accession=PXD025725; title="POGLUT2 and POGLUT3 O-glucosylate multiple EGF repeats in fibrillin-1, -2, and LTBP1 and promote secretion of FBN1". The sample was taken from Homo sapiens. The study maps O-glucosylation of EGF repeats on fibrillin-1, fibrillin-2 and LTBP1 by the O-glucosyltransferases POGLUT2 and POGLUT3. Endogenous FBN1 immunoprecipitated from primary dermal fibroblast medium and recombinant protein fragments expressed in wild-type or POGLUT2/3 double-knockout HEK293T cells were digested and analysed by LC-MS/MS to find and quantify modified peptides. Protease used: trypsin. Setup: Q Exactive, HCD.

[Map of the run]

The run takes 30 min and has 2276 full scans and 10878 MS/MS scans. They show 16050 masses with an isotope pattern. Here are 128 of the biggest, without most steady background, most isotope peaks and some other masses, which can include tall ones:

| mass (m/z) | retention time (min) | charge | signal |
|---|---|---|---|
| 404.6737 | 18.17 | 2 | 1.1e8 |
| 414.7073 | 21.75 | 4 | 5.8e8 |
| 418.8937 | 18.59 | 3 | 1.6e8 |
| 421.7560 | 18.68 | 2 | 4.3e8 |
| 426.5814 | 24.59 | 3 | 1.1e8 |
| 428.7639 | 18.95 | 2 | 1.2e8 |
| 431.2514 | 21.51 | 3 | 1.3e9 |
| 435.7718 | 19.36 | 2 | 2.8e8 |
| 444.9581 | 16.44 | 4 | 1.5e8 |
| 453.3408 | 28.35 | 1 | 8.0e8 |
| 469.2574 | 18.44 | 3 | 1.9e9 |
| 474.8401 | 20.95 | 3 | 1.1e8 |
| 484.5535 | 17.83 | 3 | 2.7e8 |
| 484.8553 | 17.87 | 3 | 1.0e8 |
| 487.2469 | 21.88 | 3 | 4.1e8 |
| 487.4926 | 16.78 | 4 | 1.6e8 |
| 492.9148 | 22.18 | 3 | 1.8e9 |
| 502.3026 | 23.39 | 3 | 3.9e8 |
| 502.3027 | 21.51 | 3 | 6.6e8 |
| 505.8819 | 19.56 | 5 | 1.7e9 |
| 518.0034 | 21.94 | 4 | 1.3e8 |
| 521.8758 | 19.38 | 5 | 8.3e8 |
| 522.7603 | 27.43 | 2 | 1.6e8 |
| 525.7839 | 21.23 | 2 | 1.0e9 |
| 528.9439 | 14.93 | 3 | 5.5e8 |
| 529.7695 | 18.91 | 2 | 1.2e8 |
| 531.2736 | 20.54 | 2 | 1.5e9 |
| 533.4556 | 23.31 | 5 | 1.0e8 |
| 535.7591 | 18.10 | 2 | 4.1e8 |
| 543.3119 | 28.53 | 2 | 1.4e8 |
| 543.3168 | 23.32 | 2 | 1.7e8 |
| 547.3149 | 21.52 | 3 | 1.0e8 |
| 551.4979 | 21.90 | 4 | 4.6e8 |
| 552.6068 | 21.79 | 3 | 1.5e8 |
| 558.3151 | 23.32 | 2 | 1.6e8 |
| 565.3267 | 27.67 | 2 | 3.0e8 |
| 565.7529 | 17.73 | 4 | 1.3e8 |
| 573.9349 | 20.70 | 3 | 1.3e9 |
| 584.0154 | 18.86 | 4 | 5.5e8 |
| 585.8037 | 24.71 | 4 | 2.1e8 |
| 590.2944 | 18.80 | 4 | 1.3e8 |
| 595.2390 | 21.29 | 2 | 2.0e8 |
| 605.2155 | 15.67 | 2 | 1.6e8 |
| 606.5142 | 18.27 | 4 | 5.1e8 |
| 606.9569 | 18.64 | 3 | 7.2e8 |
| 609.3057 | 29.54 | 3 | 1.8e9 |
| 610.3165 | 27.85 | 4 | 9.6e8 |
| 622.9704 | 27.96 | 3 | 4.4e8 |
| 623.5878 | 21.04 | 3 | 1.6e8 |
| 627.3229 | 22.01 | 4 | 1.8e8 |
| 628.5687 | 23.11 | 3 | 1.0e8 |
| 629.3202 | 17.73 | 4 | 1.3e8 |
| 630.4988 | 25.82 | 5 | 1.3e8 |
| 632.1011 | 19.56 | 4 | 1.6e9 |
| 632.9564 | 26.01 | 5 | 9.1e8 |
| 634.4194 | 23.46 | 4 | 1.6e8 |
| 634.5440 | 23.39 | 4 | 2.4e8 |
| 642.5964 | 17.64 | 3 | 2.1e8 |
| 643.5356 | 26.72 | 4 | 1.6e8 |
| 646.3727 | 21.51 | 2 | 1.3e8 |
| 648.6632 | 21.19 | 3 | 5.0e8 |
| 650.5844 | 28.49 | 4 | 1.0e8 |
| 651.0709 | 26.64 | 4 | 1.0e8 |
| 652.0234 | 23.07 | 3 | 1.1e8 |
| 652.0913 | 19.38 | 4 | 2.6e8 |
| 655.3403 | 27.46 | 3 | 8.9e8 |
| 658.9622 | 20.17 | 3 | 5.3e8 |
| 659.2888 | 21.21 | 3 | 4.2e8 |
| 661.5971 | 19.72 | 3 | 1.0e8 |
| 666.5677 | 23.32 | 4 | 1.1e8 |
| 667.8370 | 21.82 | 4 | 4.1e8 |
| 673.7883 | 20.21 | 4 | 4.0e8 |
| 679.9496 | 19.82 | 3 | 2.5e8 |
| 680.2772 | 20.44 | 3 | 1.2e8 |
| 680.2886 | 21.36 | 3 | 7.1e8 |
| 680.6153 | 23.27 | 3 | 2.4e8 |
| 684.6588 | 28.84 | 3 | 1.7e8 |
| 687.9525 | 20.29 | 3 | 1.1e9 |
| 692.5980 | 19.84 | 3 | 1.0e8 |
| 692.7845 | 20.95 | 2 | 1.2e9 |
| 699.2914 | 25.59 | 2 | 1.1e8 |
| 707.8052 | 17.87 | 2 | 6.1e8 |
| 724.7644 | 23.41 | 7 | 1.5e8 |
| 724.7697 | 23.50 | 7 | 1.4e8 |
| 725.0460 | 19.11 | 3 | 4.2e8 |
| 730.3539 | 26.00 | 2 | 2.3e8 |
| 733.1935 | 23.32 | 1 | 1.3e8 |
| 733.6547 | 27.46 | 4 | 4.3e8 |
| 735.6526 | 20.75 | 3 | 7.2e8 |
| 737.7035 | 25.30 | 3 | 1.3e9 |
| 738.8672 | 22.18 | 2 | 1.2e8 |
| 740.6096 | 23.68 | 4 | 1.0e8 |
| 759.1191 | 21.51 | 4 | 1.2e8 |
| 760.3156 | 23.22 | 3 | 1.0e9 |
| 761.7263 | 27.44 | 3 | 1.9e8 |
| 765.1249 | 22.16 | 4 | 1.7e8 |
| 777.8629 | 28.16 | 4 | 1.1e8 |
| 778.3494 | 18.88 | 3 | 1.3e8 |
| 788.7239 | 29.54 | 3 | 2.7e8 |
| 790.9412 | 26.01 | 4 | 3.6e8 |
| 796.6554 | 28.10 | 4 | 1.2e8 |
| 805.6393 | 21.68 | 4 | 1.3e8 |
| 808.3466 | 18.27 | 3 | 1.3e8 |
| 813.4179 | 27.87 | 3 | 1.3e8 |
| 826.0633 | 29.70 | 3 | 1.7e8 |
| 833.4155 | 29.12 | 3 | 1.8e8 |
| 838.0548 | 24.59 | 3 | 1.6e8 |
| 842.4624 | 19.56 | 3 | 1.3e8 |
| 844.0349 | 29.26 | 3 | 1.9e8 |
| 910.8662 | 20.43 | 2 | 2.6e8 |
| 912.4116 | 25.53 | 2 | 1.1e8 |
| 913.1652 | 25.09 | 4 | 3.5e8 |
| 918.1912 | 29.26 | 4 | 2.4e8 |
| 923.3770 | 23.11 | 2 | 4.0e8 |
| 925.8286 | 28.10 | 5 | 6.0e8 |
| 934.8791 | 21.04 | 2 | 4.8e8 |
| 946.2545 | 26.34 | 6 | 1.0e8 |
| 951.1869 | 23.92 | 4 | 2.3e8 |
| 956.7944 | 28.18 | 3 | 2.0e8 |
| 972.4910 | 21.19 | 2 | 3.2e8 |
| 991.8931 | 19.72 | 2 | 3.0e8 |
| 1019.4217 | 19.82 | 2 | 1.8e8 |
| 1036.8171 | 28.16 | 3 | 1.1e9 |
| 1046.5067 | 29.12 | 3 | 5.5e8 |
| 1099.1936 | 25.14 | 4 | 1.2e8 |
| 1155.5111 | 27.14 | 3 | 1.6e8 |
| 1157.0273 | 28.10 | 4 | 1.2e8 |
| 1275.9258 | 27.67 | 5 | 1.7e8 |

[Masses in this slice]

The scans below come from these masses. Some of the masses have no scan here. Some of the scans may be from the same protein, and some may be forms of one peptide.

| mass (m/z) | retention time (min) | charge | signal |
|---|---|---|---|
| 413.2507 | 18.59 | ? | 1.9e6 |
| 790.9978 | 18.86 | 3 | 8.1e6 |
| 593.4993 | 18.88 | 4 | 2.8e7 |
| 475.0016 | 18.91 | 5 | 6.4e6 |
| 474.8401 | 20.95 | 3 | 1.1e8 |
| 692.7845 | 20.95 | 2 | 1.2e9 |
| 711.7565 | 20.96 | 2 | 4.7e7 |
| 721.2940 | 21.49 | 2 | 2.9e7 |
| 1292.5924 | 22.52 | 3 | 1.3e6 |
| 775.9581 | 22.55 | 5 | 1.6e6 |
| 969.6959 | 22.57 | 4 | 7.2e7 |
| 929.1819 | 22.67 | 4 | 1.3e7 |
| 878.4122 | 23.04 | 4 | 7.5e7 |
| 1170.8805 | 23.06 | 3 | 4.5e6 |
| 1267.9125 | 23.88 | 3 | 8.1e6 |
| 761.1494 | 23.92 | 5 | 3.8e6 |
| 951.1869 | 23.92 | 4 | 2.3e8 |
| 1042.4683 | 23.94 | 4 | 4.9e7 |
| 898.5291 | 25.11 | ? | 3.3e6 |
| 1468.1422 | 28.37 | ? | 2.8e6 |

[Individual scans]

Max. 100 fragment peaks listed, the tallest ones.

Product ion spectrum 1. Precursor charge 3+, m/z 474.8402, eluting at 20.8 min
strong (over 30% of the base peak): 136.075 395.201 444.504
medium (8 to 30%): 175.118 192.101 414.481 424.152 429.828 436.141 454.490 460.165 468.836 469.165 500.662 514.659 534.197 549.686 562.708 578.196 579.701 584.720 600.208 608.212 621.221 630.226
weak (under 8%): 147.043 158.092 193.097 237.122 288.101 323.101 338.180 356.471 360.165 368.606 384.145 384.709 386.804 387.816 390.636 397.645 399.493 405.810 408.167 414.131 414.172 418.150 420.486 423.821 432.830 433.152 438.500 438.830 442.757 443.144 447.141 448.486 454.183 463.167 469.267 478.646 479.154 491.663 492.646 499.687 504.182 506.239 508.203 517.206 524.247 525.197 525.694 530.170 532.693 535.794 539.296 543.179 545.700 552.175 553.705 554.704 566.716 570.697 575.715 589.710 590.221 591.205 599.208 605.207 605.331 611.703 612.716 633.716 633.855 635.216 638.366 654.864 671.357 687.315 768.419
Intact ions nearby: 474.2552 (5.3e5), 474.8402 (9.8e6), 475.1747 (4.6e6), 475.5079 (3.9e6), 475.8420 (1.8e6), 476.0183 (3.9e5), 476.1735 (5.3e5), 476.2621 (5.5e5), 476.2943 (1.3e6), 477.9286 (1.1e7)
Assignment: YTC(+57.02)IC(+57.02)YEGYR with a calcium ion in place of two protons (+37.947 Da) (unlocalised) [probable, 90%]
Protein: Latent-transforming growth factor beta-binding protein 1 (LTBP1, Q14766)
Peaks accounted for: [(136.08, "imm Y"), (158.09, "y_1-NH3"), (175.12, "y_1"), (237.12, "a_2"), (338.18, "y_2"), (386.80, "y_8³⁺"), (395.20, "y_3"), (420.49, "y_9³⁺"), (443.14, "y_6²⁺"), (468.84, "precursor-H2O³⁺"), (469.17, "precursor-NH3³⁺"), (499.69, "y_7²⁺"), (570.70, "y_8-H2O²⁺"), (579.70, "y_8²⁺"), (621.22, "y_9-H2O²⁺"), (630.23, "y_9²⁺")]

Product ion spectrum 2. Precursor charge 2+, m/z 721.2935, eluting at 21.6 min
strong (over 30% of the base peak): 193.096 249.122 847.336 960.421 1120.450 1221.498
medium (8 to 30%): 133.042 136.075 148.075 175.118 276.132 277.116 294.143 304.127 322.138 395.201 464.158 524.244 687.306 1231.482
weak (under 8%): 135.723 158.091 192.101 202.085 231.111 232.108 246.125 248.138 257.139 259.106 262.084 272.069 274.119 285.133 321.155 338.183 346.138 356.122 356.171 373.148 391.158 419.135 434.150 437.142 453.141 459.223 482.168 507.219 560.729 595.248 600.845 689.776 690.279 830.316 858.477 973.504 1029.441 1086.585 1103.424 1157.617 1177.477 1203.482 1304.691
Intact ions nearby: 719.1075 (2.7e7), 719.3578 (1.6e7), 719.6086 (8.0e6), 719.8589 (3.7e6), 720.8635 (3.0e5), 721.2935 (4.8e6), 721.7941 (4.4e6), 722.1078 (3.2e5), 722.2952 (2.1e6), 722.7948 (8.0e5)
Relative to scan 1, this peptide measures about 19.07 Da heavier. Shared peaks include scan 1's y_1, y_2 and y_3.
Assignment: (+57.02)-YTC(+57.02)IC(+57.02)YEGYR [probable, 85%] / none of these [outside chance, 15%]
Protein: Latent-transforming growth factor beta-binding protein 1 (LTBP1, Q14766)
Peaks accounted for: [(133.04, "imm C(cam)"), (136.08, "imm Y"), (158.09, "y_1-NH3"), (175.12, "y_1"), (193.10, "a_1"), (246.13, "internal C(+57.02)I-CO"), (262.08, "internal TC(+57.02)"), (274.12, "internal C(+57.02)I"), (294.14, "a_2"), (304.13, "b_2-H2O"), (321.16, "y_2-NH3"), (322.14, "b_2"), (338.18, "y_2"), (395.20, "y_3"), (434.15, "internal C(+57.02)IC(+57.02)"), (453.14, "internal C(+57.02)YE"), (464.16, "b_3-H2O"), (482.17, "b_3"), (507.22, "y_4-NH3"), (524.24, "y_4"), (560.73, "y_8²⁺"), (595.25, "b_4"), (687.31, "y_5"), (830.32, "y_6-NH3"), (847.34, "y_6"), (960.42, "y_7"), (1103.42, "y_8-NH3"), (1120.45, "y_8"), (1203.48, "y_9-H2O"), (1221.50, "y_9")]

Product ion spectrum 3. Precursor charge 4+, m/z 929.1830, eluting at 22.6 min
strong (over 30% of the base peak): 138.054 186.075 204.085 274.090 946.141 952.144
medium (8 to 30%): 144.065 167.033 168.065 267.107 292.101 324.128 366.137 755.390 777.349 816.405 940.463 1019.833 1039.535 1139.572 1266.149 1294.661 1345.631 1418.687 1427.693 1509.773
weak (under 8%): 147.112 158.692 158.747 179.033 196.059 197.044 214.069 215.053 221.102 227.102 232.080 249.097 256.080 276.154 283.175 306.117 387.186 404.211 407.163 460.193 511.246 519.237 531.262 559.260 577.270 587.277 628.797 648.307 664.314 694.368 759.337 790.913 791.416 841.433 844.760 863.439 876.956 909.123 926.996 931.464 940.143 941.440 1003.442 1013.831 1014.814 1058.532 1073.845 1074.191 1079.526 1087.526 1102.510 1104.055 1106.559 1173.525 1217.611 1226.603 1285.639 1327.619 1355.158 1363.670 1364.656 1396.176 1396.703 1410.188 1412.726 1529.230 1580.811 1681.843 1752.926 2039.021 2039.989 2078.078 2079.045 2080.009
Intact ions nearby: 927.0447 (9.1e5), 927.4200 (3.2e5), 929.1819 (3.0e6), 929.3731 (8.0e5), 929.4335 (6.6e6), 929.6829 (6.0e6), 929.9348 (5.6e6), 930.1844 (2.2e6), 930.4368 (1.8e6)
Assignment: EHGPGVAEPEVATAPPEKEIPSLDQEK plus O-linked sugar of composition HexNAc2Hex1NeuAc1 (+859.307 Da), site not determined [probable, 90%]
Protein: Latent-transforming growth factor beta-binding protein 1 (LTBP1, Q14766)
Peaks accounted for: [(138.05, "oxonium HexNAc fragment"), (144.07, "oxonium HexNAc fragment"), (147.11, "y_1"), (168.07, "oxonium HexNAc-2H2O"), (186.08, "oxonium HexNAc-H2O"), (204.09, "oxonium HexNAc"), (227.10, "internal EP"), (249.10, "b_2-H2O"), (267.11, "b_2"), (274.09, "oxonium NeuAc-H2O"), (276.15, "y_2"), (292.10, "oxonium NeuAc"), (306.12, "b_3-H2O"), (324.13, "b_3"), (366.14, "oxonium HexHexNAc"), (387.19, "y_3-NH3"), (404.21, "y_3"), (460.19, "b_5-H2O"), (519.24, "y_4"), (559.26, "b_6-H2O"), (577.27, "b_6"), (587.28, "b_12²⁺"), (628.80, "b_13-H2O²⁺"), (648.31, "b_7"), (664.31, "b_14-H2O²⁺"), (755.39, "y_13²⁺"), (759.34, "b_8-H2O"), (777.35, "b_8"), (790.91, "y_14²⁺"), (791.42, "y_14²⁺ isotope"), (816.41, "y_7"), (841.43, "y_15²⁺"), (863.44, "y_25³⁺"), (876.96, "y_16²⁺"), (909.12, "y_26³⁺"), (952.14, "Y0³⁺"), (1003.44, "b_10"), (1019.83, "Y1³⁺"), (1039.54, "y_19²⁺"), (1058.53, "y_9"), (1102.51, "b_11"), (1104.06, "y_20²⁺"), (1139.57, "y_21²⁺"), (1217.61, "y_23²⁺"), (1266.15, "y_24²⁺"), (1285.64, "y_25-H2O²⁺"), (1294.66, "y_25²⁺"), (1327.62, "b_14-H2O"), (1345.63, "b_14"), (1412.73, "y_12"), (1427.69, "Y0²⁺"), (1509.77, "y_13"), (1529.23, "Y1²⁺"), (1580.81, "y_14"), (1681.84, "y_15"), (2039.02, "b_20"), (2078.08, "y_19")]

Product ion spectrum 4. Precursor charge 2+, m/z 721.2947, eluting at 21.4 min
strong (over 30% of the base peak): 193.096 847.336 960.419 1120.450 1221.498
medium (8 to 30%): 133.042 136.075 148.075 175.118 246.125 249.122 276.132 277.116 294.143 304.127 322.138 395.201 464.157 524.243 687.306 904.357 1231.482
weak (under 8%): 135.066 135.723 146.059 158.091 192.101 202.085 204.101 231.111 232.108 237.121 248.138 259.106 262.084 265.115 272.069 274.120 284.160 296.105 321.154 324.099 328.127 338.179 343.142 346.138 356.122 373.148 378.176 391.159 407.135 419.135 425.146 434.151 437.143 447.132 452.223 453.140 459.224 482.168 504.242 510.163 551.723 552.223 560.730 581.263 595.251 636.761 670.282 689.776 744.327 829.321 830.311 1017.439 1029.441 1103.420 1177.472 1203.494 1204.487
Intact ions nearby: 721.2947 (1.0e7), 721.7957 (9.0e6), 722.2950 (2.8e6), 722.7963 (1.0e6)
The same precursor as scan 2 and at about the same time. Recurring here: scan 2's y_3, y_4, y_5, y_6, y_7, y_8, y_8²⁺ and y_9.
Assignment: (+57.02)-YTC(+57.02)IC(+57.02)YEGYR [probable, 85%] / none of these [outside chance, 15%]
Protein: Latent-transforming growth factor beta-binding protein 1 (LTBP1, Q14766)
Peaks accounted for: [(133.04, "imm C(cam)"), (136.08, "imm Y"), (158.09, "y_1-NH3"), (175.12, "y_1"), (193.10, "a_1"), (246.13, "internal C(+57.02)I-CO"), (262.08, "internal TC(+57.02)"), (274.12, "internal C(+57.02)I"), (294.14, "a_2"), (296.11, "internal C(+57.02)Y-CO"), (304.13, "b_2-H2O"), (321.15, "y_2-NH3"), (322.14, "b_2"), (324.10, "internal C(+57.02)Y"), (338.18, "y_2"), (378.18, "y_3-NH3"), (395.20, "y_3"), (434.15, "internal C(+57.02)IC(+57.02)"), (453.14, "internal C(+57.02)YE"), (464.16, "b_3-H2O"), (482.17, "b_3"), (510.16, "internal C(+57.02)YEG"), (524.24, "y_4"), (551.72, "y_8-H2O²⁺"), (552.22, "y_8-H2O²⁺ isotope"), (560.73, "y_8²⁺"), (595.25, "b_4"), (670.28, "y_5-NH3"), (687.31, "y_5"), (829.32, "y_6-H2O"), (830.31, "y_6-NH3"), (847.34, "y_6"), (960.42, "y_7"), (1103.42, "y_8-NH3"), (1120.45, "y_8"), (1203.49, "y_9-H2O"), (1204.49, "y_9-H2O isotope"), (1221.50, "y_9")]

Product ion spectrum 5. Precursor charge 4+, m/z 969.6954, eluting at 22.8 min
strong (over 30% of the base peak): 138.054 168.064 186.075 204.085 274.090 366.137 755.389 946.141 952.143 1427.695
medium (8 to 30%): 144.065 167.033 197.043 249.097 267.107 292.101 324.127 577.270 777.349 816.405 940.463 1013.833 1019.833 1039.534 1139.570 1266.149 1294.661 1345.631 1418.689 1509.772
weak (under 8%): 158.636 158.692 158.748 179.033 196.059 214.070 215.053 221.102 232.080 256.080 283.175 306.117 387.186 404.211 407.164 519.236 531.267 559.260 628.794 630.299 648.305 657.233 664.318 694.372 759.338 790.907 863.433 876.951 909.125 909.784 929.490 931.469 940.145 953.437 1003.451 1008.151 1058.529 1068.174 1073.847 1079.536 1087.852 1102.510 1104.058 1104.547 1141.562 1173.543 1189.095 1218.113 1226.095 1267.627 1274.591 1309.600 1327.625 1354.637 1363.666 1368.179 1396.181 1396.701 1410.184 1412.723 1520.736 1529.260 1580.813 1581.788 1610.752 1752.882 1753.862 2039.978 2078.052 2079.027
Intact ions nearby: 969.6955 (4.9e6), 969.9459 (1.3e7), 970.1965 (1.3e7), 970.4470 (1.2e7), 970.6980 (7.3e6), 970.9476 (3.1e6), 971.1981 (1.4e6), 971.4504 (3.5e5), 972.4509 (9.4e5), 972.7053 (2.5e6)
Assignment: EHGPGVAEPEVATAPPEKEIPSLDQEK + O-linked sugar of composition HexNAc2Hex2NeuAc1 (+1021.360 Da) (site open) [probable, 90%]
Protein: Latent-transforming growth factor beta-binding protein 1 (LTBP1, Q14766)
Peaks accounted for: [(138.05, "oxonium HexNAc fragment"), (144.07, "oxonium HexNAc fragment"), (168.06, "oxonium HexNAc-2H2O"), (186.08, "oxonium HexNAc-H2O"), (204.09, "oxonium HexNAc"), (249.10, "b_2-H2O"), (267.11, "b_2"), (274.09, "oxonium NeuAc-H2O"), (292.10, "oxonium NeuAc"), (306.12, "b_3-H2O"), (324.13, "b_3"), (366.14, "oxonium HexHexNAc"), (387.19, "y_3-NH3"), (404.21, "y_3"), (519.24, "y_4"), (559.26, "b_6-H2O"), (577.27, "b_6"), (628.79, "b_13-H2O²⁺"), (630.30, "b_7-H2O"), (648.31, "b_7"), (657.23, "oxonium HexHexNAcNeuAc"), (664.32, "b_14-H2O²⁺"), (694.37, "internal PPEKEI"), (755.39, "y_13²⁺"), (759.34, "b_8-H2O"), (777.35, "b_8"), (790.91, "y_14²⁺"), (816.41, "y_7"), (863.43, "y_25³⁺"), (876.95, "y_16²⁺"), (909.13, "y_26³⁺"), (929.49, "y_8"), (952.14, "Y0³⁺"), (1003.45, "b_10"), (1019.83, "Y1³⁺"), (1039.53, "y_19²⁺"), (1058.53, "y_9"), (1102.51, "b_11"), (1104.06, "y_20²⁺"), (1139.57, "y_21²⁺"), (1173.54, "b_12"), (1189.10, "y_22²⁺"), (1226.10, "b_24²⁺"), (1266.15, "y_24²⁺"), (1274.59, "b_13"), (1294.66, "y_25²⁺"), (1327.63, "b_14-H2O"), (1345.63, "b_14"), (1354.64, "b_26²⁺"), (1412.72, "y_12"), (1427.70, "Y0²⁺"), (1509.77, "y_13"), (1529.26, "Y1²⁺"), (1580.81, "y_14"), (1752.88, "y_16"), (2078.05, "y_19")]

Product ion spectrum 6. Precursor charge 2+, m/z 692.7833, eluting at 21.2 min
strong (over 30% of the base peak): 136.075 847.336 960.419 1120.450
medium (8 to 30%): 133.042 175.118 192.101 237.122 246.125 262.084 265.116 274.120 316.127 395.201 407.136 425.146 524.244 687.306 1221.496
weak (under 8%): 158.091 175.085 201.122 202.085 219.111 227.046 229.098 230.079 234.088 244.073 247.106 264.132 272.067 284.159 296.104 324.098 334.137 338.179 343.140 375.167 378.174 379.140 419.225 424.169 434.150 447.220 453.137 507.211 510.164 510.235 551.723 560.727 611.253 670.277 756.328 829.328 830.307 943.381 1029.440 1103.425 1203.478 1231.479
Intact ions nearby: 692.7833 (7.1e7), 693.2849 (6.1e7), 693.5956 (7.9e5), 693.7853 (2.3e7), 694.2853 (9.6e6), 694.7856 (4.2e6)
Relative to scan 2, this peptide measures about 57.02 Da lighter. The peaks in common include scan 2's y_3, y_4, y_5, y_6, y_7, y_8, y_8²⁺ and y_9. Shifted by that mass: scan 2's b_2 to 265.12, b_3 to 425.15.
Assignment: YTC(+57.02)IC(+57.02)YEGYR [secure, 99%]
Protein: Latent-transforming growth factor beta-binding protein 1 (LTBP1, Q14766)
Peaks accounted for: [(133.04, "imm C(cam)"), (136.08, "imm Y"), (158.09, "y_1-NH3"), (175.12, "y_1"), (234.09, "internal TC(+57.02)-CO"), (237.12, "a_2"), (244.07, "internal TC(+57.02)-H2O"), (246.13, "internal C(+57.02)I-CO"), (247.11, "b_2-H2O"), (262.08, "internal TC(+57.02)"), (265.12, "b_2"), (274.12, "internal C(+57.02)I"), (296.10, "internal C(+57.02)Y-CO"), (324.10, "internal C(+57.02)Y"), (338.18, "y_2"), (375.17, "internal TC(+57.02)I"), (378.17, "y_3-NH3"), (395.20, "y_3"), (407.14, "b_3-H2O"), (424.17, "y_6²⁺"), (425.15, "b_3"), (434.15, "internal C(+57.02)IC(+57.02)"), (507.21, "y_4-NH3"), (510.16, "internal C(+57.02)YEG"), (524.24, "y_4"), (551.72, "y_8-H2O²⁺"), (560.73, "y_8²⁺"), (611.25, "y_9²⁺"), (670.28, "y_5-NH3"), (687.31, "y_5"), (829.33, "y_6-H2O"), (830.31, "y_6-NH3"), (847.34, "y_6"), (960.42, "y_7"), (1103.43, "y_8-NH3"), (1120.45, "y_8"), (1203.48, "y_9-H2O"), (1221.50, "y_9")]

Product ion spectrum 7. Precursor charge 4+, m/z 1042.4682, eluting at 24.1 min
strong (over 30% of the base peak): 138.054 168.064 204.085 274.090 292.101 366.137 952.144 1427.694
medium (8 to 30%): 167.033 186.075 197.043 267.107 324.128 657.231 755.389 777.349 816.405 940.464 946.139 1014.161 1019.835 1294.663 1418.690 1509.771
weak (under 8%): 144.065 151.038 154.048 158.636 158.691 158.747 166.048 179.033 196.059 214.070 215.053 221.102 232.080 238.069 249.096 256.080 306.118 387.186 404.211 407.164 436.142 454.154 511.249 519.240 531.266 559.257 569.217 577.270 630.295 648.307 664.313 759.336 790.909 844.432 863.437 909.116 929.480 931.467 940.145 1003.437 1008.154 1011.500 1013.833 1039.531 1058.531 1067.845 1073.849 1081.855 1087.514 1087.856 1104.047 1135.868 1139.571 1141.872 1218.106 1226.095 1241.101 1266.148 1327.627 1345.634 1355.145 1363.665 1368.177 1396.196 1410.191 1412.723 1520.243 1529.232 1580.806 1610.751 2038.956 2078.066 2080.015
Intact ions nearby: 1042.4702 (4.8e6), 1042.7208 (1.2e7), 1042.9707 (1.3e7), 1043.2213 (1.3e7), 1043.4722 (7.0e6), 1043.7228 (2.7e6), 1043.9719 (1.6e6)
Assignment: EHGPGVAEPEVATAPPEKEIPSLDQEK with O-linked sugar of composition HexNAc2Hex2NeuAc2 (+1312.455 Da); the site is not settled [probable, 90%]
Protein: Latent-transforming growth factor beta-binding protein 1 (LTBP1, Q14766)
Peaks accounted for: [(138.05, "oxonium HexNAc fragment"), (144.07, "oxonium HexNAc fragment"), (168.06, "oxonium HexNAc-2H2O"), (186.08, "oxonium HexNAc-H2O"), (204.09, "oxonium HexNAc"), (249.10, "b_2-H2O"), (267.11, "b_2"), (274.09, "oxonium NeuAc-H2O"), (292.10, "oxonium NeuAc"), (306.12, "b_3-H2O"), (324.13, "b_3"), (366.14, "oxonium HexHexNAc"), (387.19, "y_3-NH3"), (404.21, "y_3"), (519.24, "y_4"), (559.26, "b_6-H2O"), (577.27, "b_6"), (630.30, "b_7-H2O"), (648.31, "b_7"), (657.23, "oxonium HexHexNAcNeuAc"), (664.31, "b_14-H2O²⁺"), (755.39, "y_13²⁺"), (759.34, "b_8-H2O"), (777.35, "b_8"), (790.91, "y_14²⁺"), (816.41, "y_7"), (844.43, "y_24³⁺"), (863.44, "y_25³⁺"), (909.12, "y_26³⁺"), (929.48, "y_8"), (952.14, "Y0³⁺"), (1003.44, "b_10"), (1011.50, "b_20-NH3²⁺"), (1019.84, "Y1³⁺"), (1039.53, "y_19²⁺"), (1058.53, "y_9"), (1104.05, "y_20²⁺"), (1139.57, "y_21²⁺"), (1226.10, "b_24²⁺"), (1266.15, "y_24²⁺"), (1294.66, "y_25²⁺"), (1327.63, "b_14-H2O"), (1345.63, "b_14"), (1412.72, "y_12"), (1427.69, "Y0²⁺"), (1509.77, "y_13"), (1529.23, "Y1²⁺"), (1580.81, "y_14"), (2078.07, "y_19")]

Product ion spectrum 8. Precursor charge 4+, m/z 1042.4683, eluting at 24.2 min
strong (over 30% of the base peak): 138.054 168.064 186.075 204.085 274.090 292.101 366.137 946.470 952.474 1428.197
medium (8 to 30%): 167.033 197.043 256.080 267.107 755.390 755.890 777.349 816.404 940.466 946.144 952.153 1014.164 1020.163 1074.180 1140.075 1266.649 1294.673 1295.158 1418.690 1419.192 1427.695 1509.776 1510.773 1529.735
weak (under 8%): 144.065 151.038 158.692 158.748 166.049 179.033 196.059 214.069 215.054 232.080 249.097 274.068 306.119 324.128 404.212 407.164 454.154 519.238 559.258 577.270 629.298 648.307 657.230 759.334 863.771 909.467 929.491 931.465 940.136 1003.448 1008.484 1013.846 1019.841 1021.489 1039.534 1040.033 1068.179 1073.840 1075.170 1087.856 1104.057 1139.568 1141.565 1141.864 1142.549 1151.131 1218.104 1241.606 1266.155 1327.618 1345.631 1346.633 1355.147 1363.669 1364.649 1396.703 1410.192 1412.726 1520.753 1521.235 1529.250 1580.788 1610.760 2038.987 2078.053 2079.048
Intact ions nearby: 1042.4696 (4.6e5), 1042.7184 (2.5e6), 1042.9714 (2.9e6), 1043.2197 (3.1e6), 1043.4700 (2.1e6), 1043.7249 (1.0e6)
Assignment: EHGPGVAEPEVATAPPEKEIPSLDQEK plus O-linked sugar of composition HexNAc2Hex2NeuAc2 (+1312.455 Da), site not determined [probable, 90%]
Protein: Latent-transforming growth factor beta-binding protein 1 (LTBP1, Q14766)
Peaks accounted for: [(138.05, "oxonium HexNAc fragment"), (144.07, "oxonium HexNAc fragment"), (168.06, "oxonium HexNAc-2H2O"), (186.08, "oxonium HexNAc-H2O"), (204.09, "oxonium HexNAc"), (249.10, "b_2-H2O"), (267.11, "b_2"), (274.09, "oxonium NeuAc-H2O"), (292.10, "oxonium NeuAc"), (306.12, "b_3-H2O"), (324.13, "b_3"), (366.14, "oxonium HexHexNAc"), (404.21, "y_3"), (519.24, "y_4"), (559.26, "b_6-H2O"), (577.27, "b_6"), (648.31, "b_7"), (657.23, "oxonium HexHexNAcNeuAc"), (755.39, "y_13²⁺"), (755.89, "y_13²⁺ isotope"), (759.33, "b_8-H2O"), (777.35, "b_8"), (816.40, "y_7"), (929.49, "y_8"), (1003.45, "b_10"), (1019.84, "Y1³⁺"), (1039.53, "y_19²⁺"), (1040.03, "y_19²⁺ isotope"), (1104.06, "y_20²⁺"), (1139.57, "y_21²⁺"), (1140.08, "y_21²⁺ isotope"), (1266.16, "y_24²⁺"), (1266.65, "y_24²⁺ isotope"), (1327.62, "b_14-H2O"), (1345.63, "b_14"), (1346.63, "b_14 isotope"), (1412.73, "y_12"), (1427.70, "Y0²⁺"), (1428.20, "Y0²⁺ isotope"), (1509.78, "y_13"), (1510.77, "y_13 isotope"), (1529.25, "Y1²⁺"), (1580.79, "y_14"), (2038.99, "b_20"), (2078.05, "y_19"), (2079.05, "y_19 isotope")]

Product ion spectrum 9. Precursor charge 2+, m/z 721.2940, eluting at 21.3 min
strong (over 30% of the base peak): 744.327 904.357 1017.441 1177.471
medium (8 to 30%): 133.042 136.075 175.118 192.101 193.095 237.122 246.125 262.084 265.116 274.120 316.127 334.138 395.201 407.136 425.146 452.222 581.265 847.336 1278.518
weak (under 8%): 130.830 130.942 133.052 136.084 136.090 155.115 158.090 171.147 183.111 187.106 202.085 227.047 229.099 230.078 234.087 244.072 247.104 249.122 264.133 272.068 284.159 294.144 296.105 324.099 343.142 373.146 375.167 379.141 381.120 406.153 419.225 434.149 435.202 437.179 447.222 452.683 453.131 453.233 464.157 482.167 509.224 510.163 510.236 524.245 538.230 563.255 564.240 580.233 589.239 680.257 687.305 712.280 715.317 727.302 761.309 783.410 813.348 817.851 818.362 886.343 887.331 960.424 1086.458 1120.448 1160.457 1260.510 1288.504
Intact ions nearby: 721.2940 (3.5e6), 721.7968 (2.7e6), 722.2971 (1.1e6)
Assignment: YTC(+57.02)IC(+57.02)YE(+57.02)GYR [outside chance, 30%] / none of these [favoured, 70%]
Protein: Latent-transforming growth factor beta-binding protein 1 (LTBP1, Q14766), if the peptide is right
Peaks accounted for: [(133.04, "imm C(cam)"), (136.08, "imm Y"), (158.09, "y_1-NH3"), (175.12, "y_1"), (234.09, "internal TC(+57.02)-CO"), (237.12, "a_2"), (244.07, "internal TC(+57.02)-H2O"), (246.13, "internal C(+57.02)I-CO"), (247.10, "b_2-H2O"), (262.08, "internal TC(+57.02)"), (265.12, "b_2"), (274.12, "internal C(+57.02)I"), (296.11, "internal C(+57.02)Y-CO"), (324.10, "internal C(+57.02)Y"), (375.17, "internal TC(+57.02)I"), (395.20, "y_3"), (407.14, "b_3-H2O"), (425.15, "b_3"), (434.15, "internal C(+57.02)IC(+57.02)"), (452.68, "y_6²⁺"), (509.22, "y_7²⁺"), (510.16, "internal C(+57.02)YE(+57.02)"), (510.24, "a_4"), (538.23, "b_4"), (563.26, "y_4-H2O"), (564.24, "y_4-NH3"), (580.23, "y_8-H2O²⁺"), (581.27, "y_4"), (589.24, "y_8²⁺"), (727.30, "y_5-NH3"), (744.33, "y_5"), (886.34, "y_6-H2O"), (887.33, "y_6-NH3"), (904.36, "y_6"), (1017.44, "y_7"), (1177.47, "y_8"), (1260.51, "y_9-H2O"), (1278.52, "y_9")]

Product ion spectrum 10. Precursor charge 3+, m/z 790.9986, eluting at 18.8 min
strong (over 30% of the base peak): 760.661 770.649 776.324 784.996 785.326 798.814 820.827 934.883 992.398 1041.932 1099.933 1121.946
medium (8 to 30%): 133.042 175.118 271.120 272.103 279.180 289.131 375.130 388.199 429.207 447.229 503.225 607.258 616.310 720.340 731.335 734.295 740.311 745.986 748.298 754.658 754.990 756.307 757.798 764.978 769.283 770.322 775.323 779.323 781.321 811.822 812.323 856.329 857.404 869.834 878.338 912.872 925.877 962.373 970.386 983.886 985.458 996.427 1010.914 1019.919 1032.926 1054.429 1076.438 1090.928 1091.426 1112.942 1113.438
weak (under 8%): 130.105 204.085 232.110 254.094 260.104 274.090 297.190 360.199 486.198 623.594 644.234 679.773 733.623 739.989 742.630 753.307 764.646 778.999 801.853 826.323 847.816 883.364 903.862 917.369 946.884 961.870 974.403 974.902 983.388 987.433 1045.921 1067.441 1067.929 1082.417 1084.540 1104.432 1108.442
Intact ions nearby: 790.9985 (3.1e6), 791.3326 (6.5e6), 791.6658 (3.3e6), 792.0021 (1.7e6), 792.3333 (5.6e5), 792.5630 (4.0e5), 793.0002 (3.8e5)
Assignment: KC(+57.02)VDIDEC(+57.02)TQVQHLC(+57.02)SQGR, carrying a calcium ion in place of two protons (+37.947 Da) at an undetermined site [probable, 90%]
Protein: Latent-transforming growth factor beta-binding protein 1 (LTBP1, Q14766)
Peaks accounted for: [(133.04, "imm C(cam)"), (175.12, "y_1"), (232.11, "internal C(+57.02)V-CO"), (260.10, "internal C(+57.02)V"), (271.12, "b_2-H2O"), (272.10, "b_2-NH3"), (289.13, "b_2"), (360.20, "y_3"), (375.13, "internal C(+57.02)VD"), (388.20, "b_3"), (429.21, "y_7²⁺"), (447.23, "y_4"), (486.20, "b_4-NH3"), (503.23, "b_4"), (607.26, "y_5"), (616.31, "b_5"), (644.23, "b_10²⁺"), (720.34, "y_6"), (731.34, "b_6"), (748.30, "y_18³⁺"), (757.80, "b_12²⁺"), (785.00, "precursor-H2O³⁺"), (785.33, "precursor-NH3³⁺"), (811.82, "y_13-H2O²⁺"), (812.32, "y_13-NH3²⁺"), (820.83, "y_13²⁺"), (826.32, "b_13²⁺"), (857.40, "y_7"), (869.83, "y_14-NH3²⁺"), (878.34, "y_14²⁺"), (925.88, "y_15-H2O²⁺"), (934.88, "y_15²⁺"), (983.39, "y_16-H2O²⁺"), (983.89, "y_16-NH3²⁺"), (985.46, "y_8"), (992.40, "y_16²⁺"), (1032.93, "y_17-H2O²⁺"), (1041.93, "y_17²⁺"), (1112.94, "y_18-H2O²⁺"), (1113.44, "y_18-NH3²⁺"), (1121.95, "y_18²⁺")]

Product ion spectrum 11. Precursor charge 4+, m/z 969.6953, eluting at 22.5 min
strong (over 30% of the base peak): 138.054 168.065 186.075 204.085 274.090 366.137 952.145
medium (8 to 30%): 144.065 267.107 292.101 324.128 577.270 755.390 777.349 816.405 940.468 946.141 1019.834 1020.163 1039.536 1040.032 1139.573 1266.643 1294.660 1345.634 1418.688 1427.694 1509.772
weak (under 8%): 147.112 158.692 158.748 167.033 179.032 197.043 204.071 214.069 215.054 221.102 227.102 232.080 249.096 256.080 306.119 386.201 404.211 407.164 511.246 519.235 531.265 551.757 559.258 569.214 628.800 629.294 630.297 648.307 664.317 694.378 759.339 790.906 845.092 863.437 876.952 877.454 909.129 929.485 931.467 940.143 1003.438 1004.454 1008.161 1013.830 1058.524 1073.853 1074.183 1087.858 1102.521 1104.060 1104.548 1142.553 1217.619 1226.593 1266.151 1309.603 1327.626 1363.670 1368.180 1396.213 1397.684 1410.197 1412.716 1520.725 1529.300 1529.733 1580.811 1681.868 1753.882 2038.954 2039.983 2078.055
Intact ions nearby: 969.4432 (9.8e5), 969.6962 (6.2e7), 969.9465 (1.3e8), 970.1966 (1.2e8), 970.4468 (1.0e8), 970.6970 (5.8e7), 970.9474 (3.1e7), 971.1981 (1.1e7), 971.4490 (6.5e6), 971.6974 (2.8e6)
Assignment: EHGPGVAEPEVATAPPEKEIPSLDQEK, carrying O-linked sugar of composition HexNAc2Hex2NeuAc1 (+1021.360 Da) at an undetermined site [probable, 90%]
Protein: Latent-transforming growth factor beta-binding protein 1 (LTBP1, Q14766)
Peaks accounted for: [(138.05, "oxonium HexNAc fragment"), (144.07, "oxonium HexNAc fragment"), (147.11, "y_1"), (168.07, "oxonium HexNAc-2H2O"), (186.08, "oxonium HexNAc-H2O"), (204.09, "oxonium HexNAc"), (227.10, "internal EP"), (249.10, "b_2-H2O"), (267.11, "b_2"), (274.09, "oxonium NeuAc-H2O"), (292.10, "oxonium NeuAc"), (306.12, "b_3-H2O"), (324.13, "b_3"), (366.14, "oxonium HexHexNAc"), (386.20, "y_3-H2O"), (404.21, "y_3"), (519.24, "y_4"), (551.76, "b_11²⁺"), (559.26, "b_6-H2O"), (577.27, "b_6"), (628.80, "b_13-H2O²⁺"), (630.30, "b_7-H2O"), (648.31, "b_7"), (664.32, "b_14-H2O²⁺"), (694.38, "internal PPEKEI"), (755.39, "y_13²⁺"), (759.34, "b_8-H2O"), (777.35, "b_8"), (790.91, "y_14²⁺"), (816.41, "y_7"), (863.44, "y_25³⁺"), (876.95, "y_16²⁺"), (877.45, "y_16²⁺ isotope"), (909.13, "y_26³⁺"), (929.49, "y_8"), (952.15, "Y0³⁺"), (1003.44, "b_10"), (1019.83, "Y1³⁺"), (1020.16, "Y1³⁺ isotope"), (1039.54, "y_19²⁺"), (1040.03, "y_19²⁺ isotope"), (1058.52, "y_9"), (1102.52, "b_11"), (1104.06, "y_20²⁺"), (1139.57, "y_21²⁺"), (1217.62, "y_23²⁺"), (1266.15, "y_24²⁺"), (1266.64, "y_24²⁺ isotope"), (1294.66, "y_25²⁺"), (1327.63, "b_14-H2O"), (1345.63, "b_14"), (1412.72, "y_12"), (1427.69, "Y0²⁺"), (1509.77, "y_13"), (1580.81, "y_14"), (1681.87, "y_15"), (2078.06, "y_19")]

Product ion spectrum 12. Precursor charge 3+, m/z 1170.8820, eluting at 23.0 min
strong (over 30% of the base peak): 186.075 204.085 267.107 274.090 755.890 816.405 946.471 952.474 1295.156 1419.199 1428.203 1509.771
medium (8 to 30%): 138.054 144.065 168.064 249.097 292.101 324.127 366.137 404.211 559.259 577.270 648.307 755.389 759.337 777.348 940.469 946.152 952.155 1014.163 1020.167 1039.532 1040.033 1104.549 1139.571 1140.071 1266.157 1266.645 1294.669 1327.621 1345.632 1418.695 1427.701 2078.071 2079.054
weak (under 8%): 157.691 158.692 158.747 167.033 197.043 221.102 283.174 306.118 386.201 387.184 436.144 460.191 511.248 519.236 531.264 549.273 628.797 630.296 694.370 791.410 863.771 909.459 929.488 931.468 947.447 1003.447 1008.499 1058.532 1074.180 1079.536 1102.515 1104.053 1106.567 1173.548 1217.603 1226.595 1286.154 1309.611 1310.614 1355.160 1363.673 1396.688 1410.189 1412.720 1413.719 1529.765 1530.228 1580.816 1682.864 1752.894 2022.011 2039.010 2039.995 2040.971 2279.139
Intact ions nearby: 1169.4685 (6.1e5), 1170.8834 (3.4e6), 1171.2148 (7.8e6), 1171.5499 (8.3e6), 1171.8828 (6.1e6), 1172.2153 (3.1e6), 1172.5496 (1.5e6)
Assignment: EHGPGVAEPEVATAPPEKEIPSLDQEK and O-linked sugar of composition HexNAc1Hex1NeuAc1 (+656.228 Da), position not fixed by the fragments [probable, 90%]
Protein: Latent-transforming growth factor beta-binding protein 1 (LTBP1, Q14766)
Peaks accounted for: [(138.05, "oxonium HexNAc fragment"), (144.07, "oxonium HexNAc fragment"), (168.06, "oxonium HexNAc-2H2O"), (186.08, "oxonium HexNAc-H2O"), (204.09, "oxonium HexNAc"), (249.10, "b_2-H2O"), (267.11, "b_2"), (274.09, "oxonium NeuAc-H2O"), (292.10, "oxonium NeuAc"), (306.12, "b_3-H2O"), (324.13, "b_3"), (366.14, "oxonium HexHexNAc"), (386.20, "y_3-H2O"), (387.18, "y_3-NH3"), (404.21, "y_3"), (460.19, "b_5-H2O"), (519.24, "y_4"), (549.27, "a_6"), (559.26, "b_6-H2O"), (577.27, "b_6"), (628.80, "b_13-H2O²⁺"), (630.30, "b_7-H2O"), (648.31, "b_7"), (694.37, "internal PPEKEI"), (755.39, "y_13²⁺"), (755.89, "y_13²⁺ isotope"), (759.34, "b_8-H2O"), (777.35, "b_8"), (816.41, "y_7"), (929.49, "y_8"), (1003.45, "b_10"), (1039.53, "y_19²⁺"), (1040.03, "y_19²⁺ isotope"), (1058.53, "y_9"), (1102.52, "b_11"), (1104.05, "y_20²⁺"), (1104.55, "y_20²⁺ isotope"), (1139.57, "y_21²⁺"), (1140.07, "y_21²⁺ isotope"), (1173.55, "b_12"), (1327.62, "b_14-H2O"), (1345.63, "b_14"), (1412.72, "y_12"), (1413.72, "y_12 isotope"), (1427.70, "Y0²⁺"), (1509.77, "y_13"), (1580.82, "y_14"), (1752.89, "y_16"), (2039.01, "b_20"), (2078.07, "y_19")]

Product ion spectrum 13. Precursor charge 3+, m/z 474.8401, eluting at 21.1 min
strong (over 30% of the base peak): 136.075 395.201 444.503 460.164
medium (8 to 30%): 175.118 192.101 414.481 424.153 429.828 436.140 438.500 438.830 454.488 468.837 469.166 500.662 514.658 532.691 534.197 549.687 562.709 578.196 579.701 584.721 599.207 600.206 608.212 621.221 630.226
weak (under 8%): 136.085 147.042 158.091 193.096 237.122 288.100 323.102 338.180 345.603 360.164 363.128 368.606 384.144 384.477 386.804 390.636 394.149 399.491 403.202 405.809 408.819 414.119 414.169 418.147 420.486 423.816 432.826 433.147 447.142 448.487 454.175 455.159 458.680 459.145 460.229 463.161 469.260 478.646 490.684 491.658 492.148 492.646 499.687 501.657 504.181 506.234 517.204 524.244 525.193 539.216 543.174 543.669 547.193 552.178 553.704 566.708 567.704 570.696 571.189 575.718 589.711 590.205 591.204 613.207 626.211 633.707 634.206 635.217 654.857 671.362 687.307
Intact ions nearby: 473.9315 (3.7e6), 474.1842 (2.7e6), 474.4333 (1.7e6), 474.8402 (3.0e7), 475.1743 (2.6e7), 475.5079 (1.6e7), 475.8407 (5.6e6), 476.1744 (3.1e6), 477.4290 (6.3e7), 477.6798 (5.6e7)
Same precursor as scan 1 and at about the same time. The peaks in common include that scan's y_1, y_2, y_3, y_7²⁺, y_8²⁺, y_8³⁺, y_9²⁺ and y_9³⁺.
Assignment: YTC(+57.02)IC(+57.02)YEGYR and a calcium ion in place of two protons (+37.947 Da), position not fixed by the fragments [probable, 90%]
Protein: Latent-transforming growth factor beta-binding protein 1 (LTBP1, Q14766)
Peaks accounted for: [(136.08, "imm Y"), (158.09, "y_1-NH3"), (175.12, "y_1"), (237.12, "a_2"), (338.18, "y_2"), (363.13, "y_5²⁺"), (386.80, "y_8³⁺"), (395.20, "y_3"), (420.49, "y_9³⁺"), (468.84, "precursor-H2O³⁺"), (469.17, "precursor-NH3³⁺"), (490.68, "y_7-H2O²⁺"), (499.69, "y_7²⁺"), (570.70, "y_8-H2O²⁺"), (571.19, "y_8-NH3²⁺"), (579.70, "y_8²⁺"), (621.22, "y_9-H2O²⁺"), (630.23, "y_9²⁺")]

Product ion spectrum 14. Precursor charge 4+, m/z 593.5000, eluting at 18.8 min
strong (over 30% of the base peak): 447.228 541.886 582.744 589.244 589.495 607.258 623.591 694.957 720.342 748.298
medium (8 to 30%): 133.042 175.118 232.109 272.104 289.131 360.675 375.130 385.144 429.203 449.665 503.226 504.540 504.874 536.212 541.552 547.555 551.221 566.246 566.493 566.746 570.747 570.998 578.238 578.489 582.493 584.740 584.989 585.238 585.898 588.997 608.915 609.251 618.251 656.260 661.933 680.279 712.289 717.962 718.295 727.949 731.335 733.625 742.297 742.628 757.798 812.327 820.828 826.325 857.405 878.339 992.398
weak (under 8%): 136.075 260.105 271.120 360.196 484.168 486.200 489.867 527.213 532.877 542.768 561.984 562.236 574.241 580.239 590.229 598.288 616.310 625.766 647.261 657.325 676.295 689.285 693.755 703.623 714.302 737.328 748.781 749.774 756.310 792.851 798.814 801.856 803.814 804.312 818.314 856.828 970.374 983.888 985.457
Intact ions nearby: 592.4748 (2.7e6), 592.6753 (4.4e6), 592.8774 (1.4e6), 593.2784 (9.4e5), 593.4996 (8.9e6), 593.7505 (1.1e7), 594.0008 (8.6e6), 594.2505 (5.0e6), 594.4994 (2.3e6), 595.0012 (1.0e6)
Assignment: not identified

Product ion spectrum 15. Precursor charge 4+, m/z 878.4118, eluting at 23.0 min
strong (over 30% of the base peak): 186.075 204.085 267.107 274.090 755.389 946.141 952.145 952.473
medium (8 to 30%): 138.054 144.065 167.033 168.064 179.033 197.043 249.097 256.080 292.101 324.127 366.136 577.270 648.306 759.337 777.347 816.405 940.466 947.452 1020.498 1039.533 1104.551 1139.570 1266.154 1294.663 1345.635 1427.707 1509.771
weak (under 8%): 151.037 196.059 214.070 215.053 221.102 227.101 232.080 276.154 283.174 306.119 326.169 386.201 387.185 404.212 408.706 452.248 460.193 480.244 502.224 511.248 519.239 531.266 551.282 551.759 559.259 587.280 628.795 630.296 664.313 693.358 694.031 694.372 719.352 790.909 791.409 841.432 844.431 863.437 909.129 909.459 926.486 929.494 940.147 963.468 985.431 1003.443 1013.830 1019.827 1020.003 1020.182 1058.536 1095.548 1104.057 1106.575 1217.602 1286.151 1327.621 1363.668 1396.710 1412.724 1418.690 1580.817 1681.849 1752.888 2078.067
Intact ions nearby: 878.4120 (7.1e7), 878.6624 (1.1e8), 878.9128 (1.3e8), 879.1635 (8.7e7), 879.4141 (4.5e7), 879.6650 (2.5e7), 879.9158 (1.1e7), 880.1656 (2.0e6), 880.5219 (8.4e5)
Assignment: EHGPGVAEPEVATAPPEKEIPSLDQEK + O-linked sugar of composition HexNAc1Hex1NeuAc1 (+656.228 Da) (site open) [probable, 90%]
Protein: Latent-transforming growth factor beta-binding protein 1 (LTBP1, Q14766)
Peaks accounted for: [(138.05, "oxonium HexNAc fragment"), (144.07, "oxonium HexNAc fragment"), (168.06, "oxonium HexNAc-2H2O"), (186.08, "oxonium HexNAc-H2O"), (204.09, "oxonium HexNAc"), (227.10, "internal EP"), (249.10, "b_2-H2O"), (267.11, "b_2"), (274.09, "oxonium NeuAc-H2O"), (276.15, "y_2"), (292.10, "oxonium NeuAc"), (306.12, "b_3-H2O"), (324.13, "b_3"), (326.17, "internal PEV"), (366.14, "oxonium HexHexNAc"), (386.20, "y_3-H2O"), (387.19, "y_3-NH3"), (404.21, "y_3"), (408.71, "y_7²⁺"), (452.25, "internal PPEK"), (460.19, "b_5-H2O"), (502.22, "b_10²⁺"), (519.24, "y_4"), (551.28, "internal PGVAEP"), (551.76, "b_11²⁺"), (559.26, "b_6-H2O"), (577.27, "b_6"), (587.28, "b_12²⁺"), (628.80, "b_13-H2O²⁺"), (630.30, "b_7-H2O"), (648.31, "b_7"), (664.31, "b_14-H2O²⁺"), (693.36, "y_19³⁺"), (694.37, "internal PPEKEI"), (719.35, "y_6"), (755.39, "y_13²⁺"), (759.34, "b_8-H2O"), (777.35, "b_8"), (790.91, "y_14²⁺"), (791.41, "y_14²⁺ isotope"), (816.41, "y_7"), (841.43, "y_15²⁺"), (844.43, "y_24³⁺"), (863.44, "y_25³⁺"), (909.13, "y_26³⁺"), (909.46, "y_26³⁺ isotope"), (926.49, "y_17²⁺"), (929.49, "y_8"), (952.15, "Y0³⁺"), (952.47, "Y0³⁺ isotope"), (963.47, "b_19²⁺"), (985.43, "b_10-H2O"), (1003.44, "b_10"), (1019.83, "Y1³⁺"), (1020.00, "b_20²⁺"), (1039.53, "y_19²⁺"), (1058.54, "y_9"), (1095.55, "y_20-NH3²⁺"), (1104.06, "y_20²⁺"), (1104.55, "y_20²⁺ isotope"), (1139.57, "y_21²⁺"), (1266.15, "y_24²⁺"), (1286.15, "y_25-NH3²⁺"), (1294.66, "y_25²⁺"), (1327.62, "b_14-H2O"), (1345.64, "b_14"), (1412.72, "y_12"), (1427.71, "Y0²⁺"), (1509.77, "y_13"), (1580.82, "y_14"), (1681.85, "y_15"), (1752.89, "y_16"), (2078.07, "y_19")]

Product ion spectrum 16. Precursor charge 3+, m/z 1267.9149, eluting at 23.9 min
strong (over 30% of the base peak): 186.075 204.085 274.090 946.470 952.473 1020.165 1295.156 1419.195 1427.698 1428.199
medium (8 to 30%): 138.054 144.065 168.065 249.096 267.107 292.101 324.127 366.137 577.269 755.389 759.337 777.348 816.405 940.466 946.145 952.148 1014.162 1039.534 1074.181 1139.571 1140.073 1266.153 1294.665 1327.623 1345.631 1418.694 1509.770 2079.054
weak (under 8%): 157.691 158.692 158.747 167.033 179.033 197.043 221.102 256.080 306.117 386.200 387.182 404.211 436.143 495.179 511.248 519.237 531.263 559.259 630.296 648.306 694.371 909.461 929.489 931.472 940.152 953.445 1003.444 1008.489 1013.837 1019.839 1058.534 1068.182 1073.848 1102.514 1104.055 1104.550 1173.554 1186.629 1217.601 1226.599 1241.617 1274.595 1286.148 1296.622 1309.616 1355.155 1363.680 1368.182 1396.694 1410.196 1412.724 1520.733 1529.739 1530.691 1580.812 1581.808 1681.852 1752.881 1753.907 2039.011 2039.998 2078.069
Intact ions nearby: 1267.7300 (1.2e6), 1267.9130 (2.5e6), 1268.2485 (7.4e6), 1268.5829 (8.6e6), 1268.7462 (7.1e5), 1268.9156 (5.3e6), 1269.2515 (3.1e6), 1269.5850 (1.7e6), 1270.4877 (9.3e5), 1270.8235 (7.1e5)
Assignment: EHGPGVAEPEVATAPPEKEIPSLDQEK plus O-linked sugar of composition HexNAc1Hex1NeuAc2 (+947.323 Da), site not determined [probable, 90%]
Protein: Latent-transforming growth factor beta-binding protein 1 (LTBP1, Q14766)
Peaks accounted for: [(138.05, "oxonium HexNAc fragment"), (144.07, "oxonium HexNAc fragment"), (168.07, "oxonium HexNAc-2H2O"), (186.08, "oxonium HexNAc-H2O"), (204.09, "oxonium HexNAc"), (249.10, "b_2-H2O"), (267.11, "b_2"), (274.09, "oxonium NeuAc-H2O"), (292.10, "oxonium NeuAc"), (306.12, "b_3-H2O"), (324.13, "b_3"), (366.14, "oxonium HexHexNAc"), (386.20, "y_3-H2O"), (387.18, "y_3-NH3"), (404.21, "y_3"), (519.24, "y_4"), (559.26, "b_6-H2O"), (577.27, "b_6"), (630.30, "b_7-H2O"), (648.31, "b_7"), (694.37, "internal PPEKEI"), (755.39, "y_13²⁺"), (759.34, "b_8-H2O"), (777.35, "b_8"), (816.41, "y_7"), (929.49, "y_8"), (952.15, "Y0³⁺"), (1003.44, "b_10"), (1019.84, "Y1³⁺"), (1039.53, "y_19²⁺"), (1058.53, "y_9"), (1102.51, "b_11"), (1104.06, "y_20²⁺"), (1104.55, "y_20²⁺ isotope"), (1139.57, "y_21²⁺"), (1140.07, "y_21²⁺ isotope"), (1173.55, "b_12"), (1186.63, "y_10"), (1217.60, "y_23²⁺"), (1266.15, "y_24²⁺"), (1274.60, "b_13"), (1286.15, "y_25-NH3²⁺"), (1294.67, "y_25²⁺"), (1295.16, "y_25²⁺ isotope"), (1327.62, "b_14-H2O"), (1345.63, "b_14"), (1412.72, "y_12"), (1427.70, "Y0²⁺"), (1428.20, "Y0²⁺ isotope"), (1509.77, "y_13"), (1580.81, "y_14"), (1581.81, "y_14 isotope"), (1681.85, "y_15"), (1752.88, "y_16"), (2039.01, "b_20"), (2040.00, "b_20 isotope"), (2078.07, "y_19")]

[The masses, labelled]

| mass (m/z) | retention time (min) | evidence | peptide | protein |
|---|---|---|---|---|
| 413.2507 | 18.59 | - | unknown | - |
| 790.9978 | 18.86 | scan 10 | KC(+57.02)VDIDEC(+57.02)TQVQHLC(+57.02)SQGR and a calcium ion in place of two protons (+37.947 Da), position not fixed by the fragments | LTBP1 |
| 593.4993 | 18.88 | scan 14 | unknown | - |
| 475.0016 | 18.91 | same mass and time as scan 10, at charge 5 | KC(+57.02)VDIDEC(+57.02)TQVQHLC(+57.02)SQGR, carrying a calcium ion in place of two protons (+37.947 Da) at an undetermined site | LTBP1 |
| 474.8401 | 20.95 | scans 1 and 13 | YTC(+57.02)IC(+57.02)YEGYR, carrying a calcium ion in place of two protons (+37.947 Da) at an undetermined site | LTBP1 |
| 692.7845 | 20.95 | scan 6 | YTC(+57.02)IC(+57.02)YEGYR | LTBP1 |
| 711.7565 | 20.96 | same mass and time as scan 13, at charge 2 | YTC(+57.02)IC(+57.02)YEGYR plus a calcium ion in place of two protons (+37.947 Da), site not determined | LTBP1 |
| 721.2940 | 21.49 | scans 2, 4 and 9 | (+57.02)-YTC(+57.02)IC(+57.02)YEGYR | LTBP1 |
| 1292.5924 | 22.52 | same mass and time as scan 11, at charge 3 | EHGPGVAEPEVATAPPEKEIPSLDQEK with O-linked sugar of composition HexNAc2Hex2NeuAc1 (+1021.360 Da) (unlocalised) | LTBP1 |
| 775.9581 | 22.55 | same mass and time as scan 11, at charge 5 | EHGPGVAEPEVATAPPEKEIPSLDQEK with O-linked sugar of composition HexNAc2Hex2NeuAc1 (+1021.360 Da); the site is not settled | LTBP1 |
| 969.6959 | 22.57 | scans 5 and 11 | EHGPGVAEPEVATAPPEKEIPSLDQEK and O-linked sugar of composition HexNAc2Hex2NeuAc1 (+1021.360 Da), position not fixed by the fragments | LTBP1 |
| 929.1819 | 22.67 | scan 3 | EHGPGVAEPEVATAPPEKEIPSLDQEK + O-linked sugar of composition HexNAc2Hex1NeuAc1 (+859.307 Da) (site open) | LTBP1 |
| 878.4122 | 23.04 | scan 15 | EHGPGVAEPEVATAPPEKEIPSLDQEK and O-linked sugar of composition HexNAc1Hex1NeuAc1 (+656.228 Da), position not fixed by the fragments | LTBP1 |
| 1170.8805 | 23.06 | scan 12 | EHGPGVAEPEVATAPPEKEIPSLDQEK + O-linked sugar of composition HexNAc1Hex1NeuAc1 (+656.228 Da) (site open) | LTBP1 |
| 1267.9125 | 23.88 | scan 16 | EHGPGVAEPEVATAPPEKEIPSLDQEK and O-linked sugar of composition HexNAc1Hex1NeuAc2 (+947.323 Da), position not fixed by the fragments | LTBP1 |
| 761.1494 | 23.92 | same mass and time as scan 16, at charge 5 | EHGPGVAEPEVATAPPEKEIPSLDQEK plus O-linked sugar of composition HexNAc1Hex1NeuAc2 (+947.323 Da), site not determined | LTBP1 |
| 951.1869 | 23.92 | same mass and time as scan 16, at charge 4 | EHGPGVAEPEVATAPPEKEIPSLDQEK and O-linked sugar of composition HexNAc1Hex1NeuAc2 (+947.323 Da), position not fixed by the fragments | LTBP1 |
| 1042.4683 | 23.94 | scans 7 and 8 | EHGPGVAEPEVATAPPEKEIPSLDQEK plus O-linked sugar of composition HexNAc2Hex2NeuAc2 (+1312.455 Da), site not determined | LTBP1 |
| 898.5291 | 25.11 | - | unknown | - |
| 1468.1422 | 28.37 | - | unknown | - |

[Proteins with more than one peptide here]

- Scans 1, 2, 3, 4, 5, 6, 7, 8, 10, 11, 12, 13, 15 and 16: 3 peptides of Latent-transforming growth factor beta-binding protein 1 (LTBP1, Q14766). These scans cover residues 789-815, 896-905 and 912-930 of its 1721 residues. Scan 9 may belong here too.